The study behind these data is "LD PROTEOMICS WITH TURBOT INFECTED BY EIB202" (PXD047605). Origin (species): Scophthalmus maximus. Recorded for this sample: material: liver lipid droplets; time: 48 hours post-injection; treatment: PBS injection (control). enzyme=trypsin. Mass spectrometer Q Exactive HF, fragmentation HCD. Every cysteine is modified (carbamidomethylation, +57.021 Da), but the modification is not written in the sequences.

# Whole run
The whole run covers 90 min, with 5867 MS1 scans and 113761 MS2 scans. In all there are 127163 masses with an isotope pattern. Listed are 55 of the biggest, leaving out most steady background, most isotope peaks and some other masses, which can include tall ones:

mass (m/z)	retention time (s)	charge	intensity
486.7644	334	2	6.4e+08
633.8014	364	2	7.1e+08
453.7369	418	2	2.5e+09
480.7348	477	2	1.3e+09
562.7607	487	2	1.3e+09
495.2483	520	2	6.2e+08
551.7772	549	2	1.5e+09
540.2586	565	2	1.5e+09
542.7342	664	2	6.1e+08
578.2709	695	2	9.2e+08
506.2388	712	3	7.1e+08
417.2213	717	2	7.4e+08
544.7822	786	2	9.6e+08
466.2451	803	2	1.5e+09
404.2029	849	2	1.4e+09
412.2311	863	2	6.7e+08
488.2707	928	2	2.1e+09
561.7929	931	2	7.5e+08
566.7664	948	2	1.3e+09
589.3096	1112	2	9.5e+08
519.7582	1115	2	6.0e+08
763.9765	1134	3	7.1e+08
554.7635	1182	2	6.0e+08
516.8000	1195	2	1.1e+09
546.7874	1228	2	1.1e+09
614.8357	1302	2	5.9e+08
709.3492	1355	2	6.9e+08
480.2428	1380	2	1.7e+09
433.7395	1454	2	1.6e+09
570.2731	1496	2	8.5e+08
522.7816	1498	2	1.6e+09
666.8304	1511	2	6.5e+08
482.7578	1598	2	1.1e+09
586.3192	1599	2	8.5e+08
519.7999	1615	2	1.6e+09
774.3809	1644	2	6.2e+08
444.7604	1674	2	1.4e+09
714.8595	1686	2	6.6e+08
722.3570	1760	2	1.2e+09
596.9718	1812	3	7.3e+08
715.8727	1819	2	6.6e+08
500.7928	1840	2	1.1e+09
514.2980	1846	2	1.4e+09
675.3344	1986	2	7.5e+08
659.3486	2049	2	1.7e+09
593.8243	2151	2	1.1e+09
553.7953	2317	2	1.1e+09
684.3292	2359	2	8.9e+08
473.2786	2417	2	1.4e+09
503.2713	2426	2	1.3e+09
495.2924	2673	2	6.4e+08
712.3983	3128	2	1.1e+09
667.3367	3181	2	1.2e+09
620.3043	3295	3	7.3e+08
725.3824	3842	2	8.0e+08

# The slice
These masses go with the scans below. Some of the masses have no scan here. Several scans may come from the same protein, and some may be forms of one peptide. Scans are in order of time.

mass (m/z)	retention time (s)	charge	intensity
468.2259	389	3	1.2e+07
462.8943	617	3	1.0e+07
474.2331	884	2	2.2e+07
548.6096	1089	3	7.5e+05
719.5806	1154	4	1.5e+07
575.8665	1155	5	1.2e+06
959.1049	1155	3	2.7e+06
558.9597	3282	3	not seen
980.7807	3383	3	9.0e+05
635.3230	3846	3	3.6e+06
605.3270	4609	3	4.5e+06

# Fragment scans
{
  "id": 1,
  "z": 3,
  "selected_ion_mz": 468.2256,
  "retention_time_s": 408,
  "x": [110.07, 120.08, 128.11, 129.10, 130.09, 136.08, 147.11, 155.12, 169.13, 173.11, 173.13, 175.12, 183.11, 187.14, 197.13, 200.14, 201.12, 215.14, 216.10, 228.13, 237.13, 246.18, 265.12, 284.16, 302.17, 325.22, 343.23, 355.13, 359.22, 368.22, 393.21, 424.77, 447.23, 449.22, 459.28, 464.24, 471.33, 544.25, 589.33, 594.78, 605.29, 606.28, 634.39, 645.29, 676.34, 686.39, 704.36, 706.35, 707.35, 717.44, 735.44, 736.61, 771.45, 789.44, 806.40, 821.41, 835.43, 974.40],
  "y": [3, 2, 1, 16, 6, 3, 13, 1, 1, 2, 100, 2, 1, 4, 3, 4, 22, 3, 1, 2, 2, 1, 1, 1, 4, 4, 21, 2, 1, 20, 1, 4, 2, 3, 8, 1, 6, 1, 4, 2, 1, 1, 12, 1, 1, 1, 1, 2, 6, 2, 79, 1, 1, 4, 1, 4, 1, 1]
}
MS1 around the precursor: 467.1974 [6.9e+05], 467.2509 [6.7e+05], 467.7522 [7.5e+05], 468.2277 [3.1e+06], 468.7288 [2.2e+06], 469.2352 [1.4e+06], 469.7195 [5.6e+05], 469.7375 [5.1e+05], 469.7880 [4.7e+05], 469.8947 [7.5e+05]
Assigned peaks: 187.14 (a2) | 215.14 (b2) | 110.07 (immonium H) | 197.13 (b2-H2O) | 594.78 (y9 2+) | 175.12 (y1) | 544.25 (y8 2+) | 645.29 (y10 2+) | 974.40 (y7) | 806.40 (b7-H2O)
Rank 1: LTTLEEHEM(+15.99)QR
Estimated probability: 90%

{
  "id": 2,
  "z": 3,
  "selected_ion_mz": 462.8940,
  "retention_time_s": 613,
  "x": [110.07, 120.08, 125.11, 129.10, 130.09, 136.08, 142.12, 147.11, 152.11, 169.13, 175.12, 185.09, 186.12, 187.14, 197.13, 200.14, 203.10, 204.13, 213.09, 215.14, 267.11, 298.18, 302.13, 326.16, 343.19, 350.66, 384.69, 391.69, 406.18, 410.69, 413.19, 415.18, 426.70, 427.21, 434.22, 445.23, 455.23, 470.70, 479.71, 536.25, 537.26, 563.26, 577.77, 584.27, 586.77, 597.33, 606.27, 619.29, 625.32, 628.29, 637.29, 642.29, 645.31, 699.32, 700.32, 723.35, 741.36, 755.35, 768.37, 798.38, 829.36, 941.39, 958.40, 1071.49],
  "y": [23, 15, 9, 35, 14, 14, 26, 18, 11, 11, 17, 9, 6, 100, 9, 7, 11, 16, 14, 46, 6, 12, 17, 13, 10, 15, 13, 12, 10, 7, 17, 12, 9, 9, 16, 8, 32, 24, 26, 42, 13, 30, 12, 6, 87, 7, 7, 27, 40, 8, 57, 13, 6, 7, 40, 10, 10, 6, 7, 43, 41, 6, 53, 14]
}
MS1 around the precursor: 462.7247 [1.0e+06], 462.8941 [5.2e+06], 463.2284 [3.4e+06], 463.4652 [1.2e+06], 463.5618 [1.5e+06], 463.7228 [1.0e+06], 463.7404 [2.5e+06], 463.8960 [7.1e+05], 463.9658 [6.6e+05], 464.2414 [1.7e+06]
Compared with scan 1, the neutral mass is about 15.99 Da lighter. Shared peaks include scan 1's b2 and y1. Moved by the same mass, divided by the ion's charge: that scan's y7 to 958.40, y8 2+ to 536.25, y9 2+ to 586.77, y10 2+ to 637.29.
Assigned peaks: 187.14 (a2) | 586.77 (y9 2+) | 637.29 (y10 2+) | 958.40 (y7) | 215.14 (b2) | 536.25 (y8 2+) | 829.36 (y6) | 700.32 (y5) | 563.26 (y4) | 479.71 (y7 2+) | 470.70 (y7-H2O 2+) | 110.07 (immonium H) | 175.12 (y1) | 434.22 (y3) | 350.66 (y5 2+) | 1071.49 (y8) | 415.18 (y6 2+) | 298.18 (b3-H2O) | 577.77 (y9-H2O 2+) | 203.10 (int. TT) | 406.18 (y6-H2O 2+) | 197.13 (b2-H2O) | 185.09 (int. TT-H2O) | 445.23 (int. TTLE) | 628.29 (y10-H2O 2+)
Rank 1: LTTLEEHEMQR
Estimated probability: 99%

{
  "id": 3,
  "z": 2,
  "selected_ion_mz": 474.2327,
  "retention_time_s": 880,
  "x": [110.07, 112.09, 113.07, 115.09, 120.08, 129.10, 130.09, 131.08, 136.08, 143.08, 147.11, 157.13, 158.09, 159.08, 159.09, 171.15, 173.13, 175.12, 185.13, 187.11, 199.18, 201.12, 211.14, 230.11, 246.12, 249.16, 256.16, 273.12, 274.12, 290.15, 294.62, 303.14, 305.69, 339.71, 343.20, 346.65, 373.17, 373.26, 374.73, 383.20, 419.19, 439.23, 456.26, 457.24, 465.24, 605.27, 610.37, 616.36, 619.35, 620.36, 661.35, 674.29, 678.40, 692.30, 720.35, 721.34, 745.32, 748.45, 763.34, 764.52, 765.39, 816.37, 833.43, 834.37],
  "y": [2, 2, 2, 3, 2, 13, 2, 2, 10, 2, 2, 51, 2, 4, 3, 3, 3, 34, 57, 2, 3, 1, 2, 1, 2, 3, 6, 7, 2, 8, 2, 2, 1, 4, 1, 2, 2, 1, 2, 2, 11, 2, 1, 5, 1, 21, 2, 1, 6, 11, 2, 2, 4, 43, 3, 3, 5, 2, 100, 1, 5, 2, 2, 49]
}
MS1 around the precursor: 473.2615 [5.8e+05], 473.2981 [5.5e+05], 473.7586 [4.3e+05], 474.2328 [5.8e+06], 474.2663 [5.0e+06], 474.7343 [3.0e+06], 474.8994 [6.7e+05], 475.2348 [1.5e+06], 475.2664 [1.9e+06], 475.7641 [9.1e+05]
Assigned peaks: 763.34 (y6) | 185.13 (b2) | 157.13 (a2) | 834.37 (y7) | 692.30 (y5) | 175.12 (y1) | 605.27 (y4) | 419.19 (y3) | 290.15 (y2) | 273.12 (y2-NH3) | 256.16 (b3) | 745.32 (y6-H2O) | 159.08 (int. AS) | 159.09 (immonium W) | 115.09 (int. AA-CO) | 294.62 (y4-NH3 2+) | 303.14 (y4 2+) | 816.37 (y7-H2O) | 131.08 (int. AS-CO) | 246.12 (int. SW-CO) | 158.09 (y1-NH3) | 143.08 (int. AA) | 373.17 (y6-H2O 2+) | 674.29 (y5-H2O) | 274.12 (int. SW) | 346.65 (y5 2+) | 112.09 (immonium R-NH3) | 230.11 (int. AAS) | 343.20 (b4)
Rank 1: LAASWEDR
Estimated probability: 99%

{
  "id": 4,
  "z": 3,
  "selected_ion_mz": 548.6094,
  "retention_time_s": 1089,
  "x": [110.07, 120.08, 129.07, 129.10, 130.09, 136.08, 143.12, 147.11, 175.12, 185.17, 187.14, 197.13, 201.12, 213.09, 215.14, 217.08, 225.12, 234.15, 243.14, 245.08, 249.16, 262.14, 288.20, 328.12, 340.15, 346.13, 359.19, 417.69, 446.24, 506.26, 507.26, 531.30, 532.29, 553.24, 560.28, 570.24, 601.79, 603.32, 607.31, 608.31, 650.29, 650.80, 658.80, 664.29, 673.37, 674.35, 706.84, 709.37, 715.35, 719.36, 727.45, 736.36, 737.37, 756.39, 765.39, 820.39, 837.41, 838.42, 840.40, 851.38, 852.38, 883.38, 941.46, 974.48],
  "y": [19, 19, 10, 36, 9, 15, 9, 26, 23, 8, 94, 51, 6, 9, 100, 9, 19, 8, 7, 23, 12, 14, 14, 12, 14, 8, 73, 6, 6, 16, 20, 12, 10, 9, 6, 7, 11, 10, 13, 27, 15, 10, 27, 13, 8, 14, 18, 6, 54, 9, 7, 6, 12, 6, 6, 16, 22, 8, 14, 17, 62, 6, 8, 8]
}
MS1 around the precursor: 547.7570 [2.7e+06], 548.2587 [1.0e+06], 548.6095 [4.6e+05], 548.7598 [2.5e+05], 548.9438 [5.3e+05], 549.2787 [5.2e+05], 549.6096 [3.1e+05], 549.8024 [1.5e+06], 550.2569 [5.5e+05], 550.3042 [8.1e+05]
Assigned peaks: 215.14 (b2) | 187.14 (a2) | 715.35 (y12 2+) | 197.13 (b2-H2O) | 658.80 (y11 2+) | 175.12 (y1) | 245.08 (int. DE) | 837.41 (y7) | 110.07 (immonium H) | 225.12 (int. EI-H2O) | 706.84 (y12-NH3 2+) | 820.39 (y7-NH3) | 136.08 (immonium Y) | 650.29 (y11-NH3 2+) | 674.35 (y6) | 288.20 (y2) | 601.79 (y10 2+) | 603.32 (y5) | 217.08 (int. DE-CO) | 974.48 (y8) | 243.14 (int. EI)
Rank 1: TLINNNHYAADEIR
Estimated probability: 99%

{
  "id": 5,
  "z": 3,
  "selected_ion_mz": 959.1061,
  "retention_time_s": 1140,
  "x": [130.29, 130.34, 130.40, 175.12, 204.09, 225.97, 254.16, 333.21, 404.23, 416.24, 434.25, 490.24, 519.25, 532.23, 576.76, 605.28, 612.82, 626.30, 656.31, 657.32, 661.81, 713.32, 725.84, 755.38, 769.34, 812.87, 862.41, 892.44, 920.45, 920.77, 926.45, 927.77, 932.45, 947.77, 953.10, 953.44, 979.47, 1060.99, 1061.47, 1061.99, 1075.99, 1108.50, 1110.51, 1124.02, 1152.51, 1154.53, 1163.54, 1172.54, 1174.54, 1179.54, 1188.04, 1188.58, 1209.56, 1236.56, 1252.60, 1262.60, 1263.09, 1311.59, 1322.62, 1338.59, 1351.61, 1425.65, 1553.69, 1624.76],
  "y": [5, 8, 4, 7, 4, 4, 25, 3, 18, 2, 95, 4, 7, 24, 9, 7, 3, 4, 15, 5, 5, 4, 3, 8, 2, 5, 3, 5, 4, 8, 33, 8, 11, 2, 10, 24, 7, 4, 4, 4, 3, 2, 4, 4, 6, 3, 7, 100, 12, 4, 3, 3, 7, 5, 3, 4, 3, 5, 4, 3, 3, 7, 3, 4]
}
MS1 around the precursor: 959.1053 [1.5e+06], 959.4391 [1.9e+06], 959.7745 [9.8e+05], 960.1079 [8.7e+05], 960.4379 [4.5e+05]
Assigned peaks: 1172.54 (y22 2+) | 434.25 (b4-H3PO4) | 926.45 (parent-H3PO4 3+) | 254.16 (b2) | 953.44 (parent-NH3 3+) | 532.23 (b4) | 404.23 (y4) | 656.31 (y6) | 953.10 (parent-H2O 3+) | 576.76 (b10 2+) | 755.38 (y7) | 605.28 (y11 2+) | 175.12 (y1) | 1209.56 (y11) | 1425.65 (y13) | 1163.54 (y22-H2O 2+) | 979.47 (y9) | 519.25 (y5) | 1152.51 (b10) | 1311.59 (y24 2+) | 892.44 (y8) | 812.87 (y15 2+) | 1236.56 (b22 2+) | 661.81 (b12 2+) | 1110.51 (b20 2+) | 1624.76 (y15) | 1124.02 (y21 2+) | 1322.62 (b12) | 490.24 (y9 2+) | 626.30 (b11 2+) | 713.32 (y13 2+) | 1262.60 (y24-H3PO4 2+) | 1060.99 (b19 2+) | 1553.69 (y14) | 1338.59 (y12) | 612.82 (b12-H3PO4 2+) | 1351.61 (y25-NH3 2+) | 333.21 (b3-H2O) | 862.41 (y16 2+) | 725.84 (b13 2+) | 1108.50 (y10) | 769.34 (b14 2+)
Rank 1: RPPT(+79.97)PPPAEEVAQSETESHVHDSAAR
Estimated probability: 98%

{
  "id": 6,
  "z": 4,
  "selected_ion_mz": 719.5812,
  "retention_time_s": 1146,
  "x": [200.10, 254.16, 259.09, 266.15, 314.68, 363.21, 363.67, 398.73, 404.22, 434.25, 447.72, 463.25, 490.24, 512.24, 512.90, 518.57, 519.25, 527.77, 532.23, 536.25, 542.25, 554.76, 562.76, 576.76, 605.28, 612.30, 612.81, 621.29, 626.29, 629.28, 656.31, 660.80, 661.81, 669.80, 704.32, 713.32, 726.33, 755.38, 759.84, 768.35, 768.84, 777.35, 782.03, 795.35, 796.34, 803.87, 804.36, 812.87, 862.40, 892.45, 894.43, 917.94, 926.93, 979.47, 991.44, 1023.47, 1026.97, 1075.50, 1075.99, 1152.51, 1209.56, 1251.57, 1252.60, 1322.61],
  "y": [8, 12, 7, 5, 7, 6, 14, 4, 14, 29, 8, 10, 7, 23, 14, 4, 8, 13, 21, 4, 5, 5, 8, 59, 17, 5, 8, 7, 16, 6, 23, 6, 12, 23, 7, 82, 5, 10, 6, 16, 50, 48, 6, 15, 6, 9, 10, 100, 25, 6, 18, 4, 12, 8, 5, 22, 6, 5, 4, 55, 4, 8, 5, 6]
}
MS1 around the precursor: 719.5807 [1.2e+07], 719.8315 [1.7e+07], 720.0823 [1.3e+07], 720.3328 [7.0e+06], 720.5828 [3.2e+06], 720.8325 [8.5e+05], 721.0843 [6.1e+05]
Same neutral mass as scan 5, in a different charge state and at about the same time. Shared peaks include that scan's y8, y9, y9 2+, y11, y11 2+, y13 2+, y15 2+ and y16 2+.
Assigned peaks: 812.87 (y15 2+) | 713.32 (y13 2+) | 576.76 (b10 2+) | 1152.51 (b10) | 768.84 (y14-NH3 2+) | 777.35 (y14 2+) | 434.25 (b4-H3PO4) | 862.40 (y16 2+) | 669.80 (y12 2+) | 656.31 (y6) | 512.24 (b9 2+) | 1023.47 (b9) | 532.23 (b4) | 894.43 (b8) | 605.28 (y11 2+) | 626.29 (b11 2+) | 768.35 (y14-H2O 2+) | 404.22 (y4) | 363.67 (b6 2+) | 527.77 (b10-H3PO4 2+) | 926.93 (y17 2+) | 661.81 (b12 2+) | 254.16 (b2) | 804.36 (y15-NH3 2+) | 755.38 (y7) | 463.25 (b9-H3PO4 2+) | 803.87 (y15-H2O 2+) | 200.10 (int. AQ) | 447.72 (b8 2+) | 979.47 (y9) | 519.25 (y5) | 1251.57 (b11) | 704.32 (y13-H2O 2+) | 621.29 (int. PPPAEE) | 259.09 (int. EE) | 314.68 (b6-H3PO4 2+) | 490.24 (y9 2+) | 782.03 (y22 3+) | 660.80 (y12-H2O 2+) | 892.45 (y8) | 363.21 (b7-H3PO4 2+) | 629.28 (b5) | 1322.61 (b12) | 1026.97 (y19 2+) | 726.33 (b6) | 991.44 (y18 2+) | 542.25 (y15 3+) | 1075.50 (y20 2+) | 554.76 (y10 2+) | 266.15 (b5-H3PO4 2+) | 398.73 (b8-H3PO4 2+) | 1209.56 (y11) | 518.57 (y14 3+)
Rank 1: RPPT(+79.97)PPPAEEVAQSETESHVHDSAAR
Estimated probability: 95%

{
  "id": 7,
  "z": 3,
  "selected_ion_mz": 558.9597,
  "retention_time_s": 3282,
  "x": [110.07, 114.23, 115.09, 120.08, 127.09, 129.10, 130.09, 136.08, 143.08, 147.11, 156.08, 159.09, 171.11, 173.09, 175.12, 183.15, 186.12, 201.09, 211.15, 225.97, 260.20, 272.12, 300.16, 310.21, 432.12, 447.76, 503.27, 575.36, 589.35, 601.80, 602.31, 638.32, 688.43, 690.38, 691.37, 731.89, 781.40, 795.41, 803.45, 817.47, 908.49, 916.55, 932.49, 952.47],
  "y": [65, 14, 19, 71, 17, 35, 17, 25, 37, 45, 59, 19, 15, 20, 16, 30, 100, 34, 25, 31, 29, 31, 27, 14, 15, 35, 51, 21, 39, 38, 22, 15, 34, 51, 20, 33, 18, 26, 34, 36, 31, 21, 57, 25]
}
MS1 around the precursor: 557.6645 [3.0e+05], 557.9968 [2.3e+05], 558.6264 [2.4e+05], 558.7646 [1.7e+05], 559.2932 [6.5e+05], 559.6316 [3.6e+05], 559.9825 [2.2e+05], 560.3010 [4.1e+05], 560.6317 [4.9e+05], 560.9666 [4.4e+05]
Assigned peaks: 932.49 (y8) | 147.11 (y1) | 589.35 (y5) | 143.08 (b2) | 817.47 (y7) | 129.10 (y1-H2O) | 688.43 (y6) | 272.12 (b3) | 260.20 (y2) | 300.16 (int. ELG) | 115.09 (a2) | 130.09 (y1-NH3)
Rank 1: AAELGSNVDEVESLIK isolated at M+1
Estimated probability: 99%

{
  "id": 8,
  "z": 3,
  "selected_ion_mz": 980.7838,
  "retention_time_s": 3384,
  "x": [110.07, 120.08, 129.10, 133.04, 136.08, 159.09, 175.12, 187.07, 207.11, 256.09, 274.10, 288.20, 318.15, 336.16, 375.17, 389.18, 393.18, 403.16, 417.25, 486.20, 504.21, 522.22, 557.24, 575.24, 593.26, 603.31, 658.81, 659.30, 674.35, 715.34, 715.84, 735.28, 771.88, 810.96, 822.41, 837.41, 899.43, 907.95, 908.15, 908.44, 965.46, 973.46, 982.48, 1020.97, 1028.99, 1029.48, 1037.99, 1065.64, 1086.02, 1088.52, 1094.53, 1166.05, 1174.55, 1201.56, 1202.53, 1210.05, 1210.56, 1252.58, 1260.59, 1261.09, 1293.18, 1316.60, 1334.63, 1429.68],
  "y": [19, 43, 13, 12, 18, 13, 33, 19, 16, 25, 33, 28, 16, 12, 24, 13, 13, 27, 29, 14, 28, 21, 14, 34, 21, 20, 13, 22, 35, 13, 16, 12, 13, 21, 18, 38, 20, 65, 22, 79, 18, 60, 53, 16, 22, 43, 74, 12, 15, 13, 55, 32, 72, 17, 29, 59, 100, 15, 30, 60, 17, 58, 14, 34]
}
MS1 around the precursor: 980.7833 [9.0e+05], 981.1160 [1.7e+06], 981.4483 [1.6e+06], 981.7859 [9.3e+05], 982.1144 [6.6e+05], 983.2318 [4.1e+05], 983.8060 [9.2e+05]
Compared with scan 4, the neutral mass is about 1296.52 Da heavier. Recurring here: scan 4's y1, y2, y5, y6, y7, y11 2+ and y12 2+.
Assigned peaks: 1210.56 (y21 2+ 13C) | 908.44 (y16 2+ 13C) | 1037.99 (y18 2+) | 1174.55 (y20 2+) | 907.95 (y16 2+) | 973.46 (y17 2+) | 1261.09 (y22 2+ 13C) | 1210.05 (y21 2+) | 1316.60 (y11) | 1094.53 (y19 2+) | 120.08 (immonium F) | 1029.48 (y18-NH3 2+) | 837.41 (y7) | 674.35 (y6) | 575.24 (b6-H2O) | 1429.68 (y12) | 274.10 (b3) | 175.12 (y1) | 1166.05 (y20-NH3 2+) | 1260.59 (y22 2+) | 1202.53 (y10) | 417.25 (y3) | 288.20 (y2) | 504.21 (b5-H2O) | 403.16 (b4-H2O) | 256.09 (b3-H2O) | 1028.99 (y18-H2O 2+) | 593.26 (b6) | 522.22 (b5) | 899.43 (y16-NH3 2+) | 603.31 (y5) | 110.07 (immonium H) | 187.07 (b2) | 822.41 (y14 2+) | 136.08 (immonium Y) | 1201.56 (y21-NH3 2+) | 318.15 (int. SFT-H2O) | 715.84 (y12 2+ 13C) | 1086.02 (y19-NH3 2+) | 658.81 (y11 2+) | 715.34 (y12 2+) | 771.88 (y13 2+) | 1088.52 (y9) | 336.16 (int. SFT) | 133.04 (immonium C(cam)) | 735.28 (b7-H2O)
Rank 1: ADSFTACIEMGNTLINNNHYAADEIR
Estimated probability: 99%

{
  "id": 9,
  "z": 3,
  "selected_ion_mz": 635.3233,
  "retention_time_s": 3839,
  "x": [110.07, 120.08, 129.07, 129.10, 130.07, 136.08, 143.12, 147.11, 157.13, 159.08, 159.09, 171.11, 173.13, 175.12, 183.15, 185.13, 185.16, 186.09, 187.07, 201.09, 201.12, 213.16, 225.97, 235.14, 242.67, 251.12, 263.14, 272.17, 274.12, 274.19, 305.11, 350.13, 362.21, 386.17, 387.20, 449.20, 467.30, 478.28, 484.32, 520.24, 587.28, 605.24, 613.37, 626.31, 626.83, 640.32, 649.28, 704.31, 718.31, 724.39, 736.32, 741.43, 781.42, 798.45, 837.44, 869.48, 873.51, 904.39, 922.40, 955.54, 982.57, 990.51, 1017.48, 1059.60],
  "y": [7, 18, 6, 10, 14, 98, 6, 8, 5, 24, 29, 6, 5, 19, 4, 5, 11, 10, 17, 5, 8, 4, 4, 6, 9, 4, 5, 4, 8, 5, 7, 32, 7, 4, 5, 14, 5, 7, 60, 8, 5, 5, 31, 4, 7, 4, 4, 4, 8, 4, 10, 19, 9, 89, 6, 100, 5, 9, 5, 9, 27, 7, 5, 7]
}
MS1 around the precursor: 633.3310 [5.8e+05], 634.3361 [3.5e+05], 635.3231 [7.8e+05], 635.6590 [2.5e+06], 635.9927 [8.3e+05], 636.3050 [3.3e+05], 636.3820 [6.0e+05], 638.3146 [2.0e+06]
Assigned peaks: 869.48 (y8) | 136.08 (immonium Y) | 798.45 (y7) | 484.32 (y4) | 350.13 (b3) | 613.37 (y5) | 159.09 (immonium W) | 982.57 (y9) | 159.08 (a2) | 175.12 (y1) | 741.43 (y6) | 187.07 (b2) | 449.20 (b4) | 185.16 (int. LV-CO) | 736.32 (b7) | 186.09 (int. GQ) | 781.42 (y7-NH3) | 242.67 (y4 2+) | 904.39 (b8-H2O) | 520.24 (b5) | 718.31 (b7-H2O) | 274.12 (int. SW) | 362.21 (y6-H2O 2+) | 171.11 (int. VA) | 143.12 (int. VA-CO) | 129.07 (int. AG) | 235.14 (int. YV-CO) | 263.14 (int. YV) | 201.09 (int. AE) | 157.13 (int. LA-CO) | 274.19 (y2) | 185.13 (int. LA) | 387.20 (int. SWL) | 922.40 (b8) | 467.30 (y4-NH3) | 1017.48 (b9-H2O) | 213.16 (int. LV) | 386.17 (int. AGQE) | 649.28 (b6)
Rank 1: DAYVAESWLAGQEPLVR
Estimated probability: 99%

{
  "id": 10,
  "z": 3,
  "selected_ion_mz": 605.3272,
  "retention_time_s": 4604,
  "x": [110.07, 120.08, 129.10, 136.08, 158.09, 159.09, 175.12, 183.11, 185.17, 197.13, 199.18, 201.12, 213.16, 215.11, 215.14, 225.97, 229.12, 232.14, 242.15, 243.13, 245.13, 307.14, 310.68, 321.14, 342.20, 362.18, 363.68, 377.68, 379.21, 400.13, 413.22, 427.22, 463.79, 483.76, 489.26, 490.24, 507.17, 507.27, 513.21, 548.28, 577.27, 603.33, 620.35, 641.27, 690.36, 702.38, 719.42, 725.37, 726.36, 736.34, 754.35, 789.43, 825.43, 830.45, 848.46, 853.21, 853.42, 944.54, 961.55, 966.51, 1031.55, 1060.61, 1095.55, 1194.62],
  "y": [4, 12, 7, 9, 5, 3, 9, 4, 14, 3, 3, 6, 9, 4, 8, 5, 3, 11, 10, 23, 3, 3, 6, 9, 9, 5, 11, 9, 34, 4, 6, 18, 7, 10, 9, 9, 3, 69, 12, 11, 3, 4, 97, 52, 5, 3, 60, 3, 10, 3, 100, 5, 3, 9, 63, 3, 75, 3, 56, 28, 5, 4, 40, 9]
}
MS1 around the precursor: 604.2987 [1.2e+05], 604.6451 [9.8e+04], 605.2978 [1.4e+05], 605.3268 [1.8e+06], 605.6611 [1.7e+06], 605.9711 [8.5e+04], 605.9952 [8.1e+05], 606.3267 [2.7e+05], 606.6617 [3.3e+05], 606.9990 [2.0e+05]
Assigned peaks: 754.35 (b6) | 620.35 (y5) | 853.42 (b7) | 507.27 (y4) | 848.46 (y7) | 719.42 (y6) | 961.55 (y8) | 641.27 (b5) | 1095.55 (b9) | 379.21 (y3) | 966.51 (b8) | 243.13 (int. LE) | 427.22 (b7 2+) | 185.17 (int. IV-CO) | 120.08 (immonium F) | 513.21 (b4) | 232.14 (y2) | 548.28 (b9 2+) | 483.76 (b8 2+) | 726.36 (a6) | 242.15 (int. LQ) | 213.16 (int. IV) | 1194.62 (b10) | 175.12 (y1) | 490.24 (y4-NH3) | 321.14 (b5 2+) | 830.45 (y7-H2O) | 377.68 (b6 2+) | 342.20 (int. VLE) | 489.26 (y4-H2O) | 215.14 (int. LE-CO) | 201.12 (int. EV-CO) | 310.68 (y5 2+) | 362.18 (y3-NH3) | 690.36 (b6-CH4SO) | 158.09 (y1-NH3) | 1031.55 (b9-CH4SO) | 789.43 (b7-CH4SO) | 1060.61 (y9) | 400.13 (b3) | 603.33 (y5-NH3) | 110.07 (immonium H) | 215.11 (y2-NH3) | 736.34 (b6-H2O) | 825.43 (a7) | 577.27 (b5-CH4SO) | 229.12 (int. EV)
Rank 1: M(+15.99)DHLQIVLEVLQFGR
Estimated probability: 99%

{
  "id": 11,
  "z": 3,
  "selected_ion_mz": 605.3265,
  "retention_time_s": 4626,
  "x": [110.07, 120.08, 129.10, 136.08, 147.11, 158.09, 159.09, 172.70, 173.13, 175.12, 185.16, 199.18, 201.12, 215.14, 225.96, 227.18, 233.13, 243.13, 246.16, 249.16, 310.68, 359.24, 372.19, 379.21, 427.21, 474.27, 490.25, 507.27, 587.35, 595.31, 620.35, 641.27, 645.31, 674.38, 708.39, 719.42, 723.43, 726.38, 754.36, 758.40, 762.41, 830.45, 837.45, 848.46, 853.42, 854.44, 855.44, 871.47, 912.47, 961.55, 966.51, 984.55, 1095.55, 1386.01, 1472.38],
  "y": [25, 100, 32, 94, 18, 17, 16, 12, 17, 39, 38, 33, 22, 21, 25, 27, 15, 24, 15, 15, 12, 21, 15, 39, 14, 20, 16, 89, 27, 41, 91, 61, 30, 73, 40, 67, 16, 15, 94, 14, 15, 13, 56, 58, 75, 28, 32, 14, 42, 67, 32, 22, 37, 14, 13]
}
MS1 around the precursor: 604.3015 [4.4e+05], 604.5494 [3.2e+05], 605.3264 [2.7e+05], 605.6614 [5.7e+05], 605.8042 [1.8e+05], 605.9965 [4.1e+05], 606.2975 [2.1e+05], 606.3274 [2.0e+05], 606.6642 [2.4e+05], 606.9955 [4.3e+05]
Same precursor as scan 10 and at about the same time. Recurring here: scan 10's y1, y3, y4, y5, y5 2+, y6, y7 and y8.
Assigned peaks: 120.08 (immonium F) | 754.36 (b6) | 620.35 (y5) | 507.27 (y4) | 853.42 (b7) | 719.42 (y6) | 961.55 (y8) | 641.27 (b5) | 848.46 (y7) | 175.12 (y1) | 379.21 (y3) | 1095.55 (b9) | 966.51 (b8) | 587.35 (y10 2+) | 110.07 (immonium H) | 243.13 (int. LE) | 215.14 (int. LE-CO) | 158.09 (y1-NH3) | 427.21 (b7 2+) | 830.45 (y7-H2O) | 310.68 (y5 2+)
Rank 1: M(+15.99)DHLQIVLEVLQFGR
Estimated probability: 99%

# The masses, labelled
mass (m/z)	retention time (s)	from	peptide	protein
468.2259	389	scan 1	LTTLEEHEM(+15.99)QR	Spectrin beta chain (A0A6A4T577)
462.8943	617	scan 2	LTTLEEHEMQR	Spectrin beta chain (A0A6A4T577)
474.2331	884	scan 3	LAASWEDR	Spectrin beta chain (A0A6A4T577)
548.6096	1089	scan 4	TLINNNHYAADEIR	Spectrin beta chain (A0A6A4T577)
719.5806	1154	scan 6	RPPT(+79.97)PPPAEEVAQSETESHVHDSAAR	Spectrin beta chain (A0A6A4T577)
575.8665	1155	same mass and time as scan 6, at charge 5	RPPT(+79.97)PPPAEEVAQSETESHVHDSAAR	Spectrin beta chain (A0A6A4T577)
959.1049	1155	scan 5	RPPT(+79.97)PPPAEEVAQSETESHVHDSAAR	Spectrin beta chain (A0A6A4T577)
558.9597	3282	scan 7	AAELGSNVDEVESLIK isolated at M+1	Spectrin beta chain (A0A6A4T577)
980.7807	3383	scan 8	ADSFTACIEMGNTLINNNHYAADEIR	Spectrin beta chain (A0A6A4T577)
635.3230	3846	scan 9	DAYVAESWLAGQEPLVR	Spectrin beta chain (A0A6A4T577)
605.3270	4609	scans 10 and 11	M(+15.99)DHLQIVLEVLQFGR	Spectrin beta chain (A0A6A4T577)

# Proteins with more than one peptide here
- Scans 1, 2, 3, 4, 5, 6, 7, 8, 9, 10 and 11: 8 peptides of Spectrin beta chain (F2P81_008765, A0A6A4T577). These scans cover residues 2024-2049, 2070-2117, 2125-2132, 2139-2149 and 2159-2184 of its 2411 residues.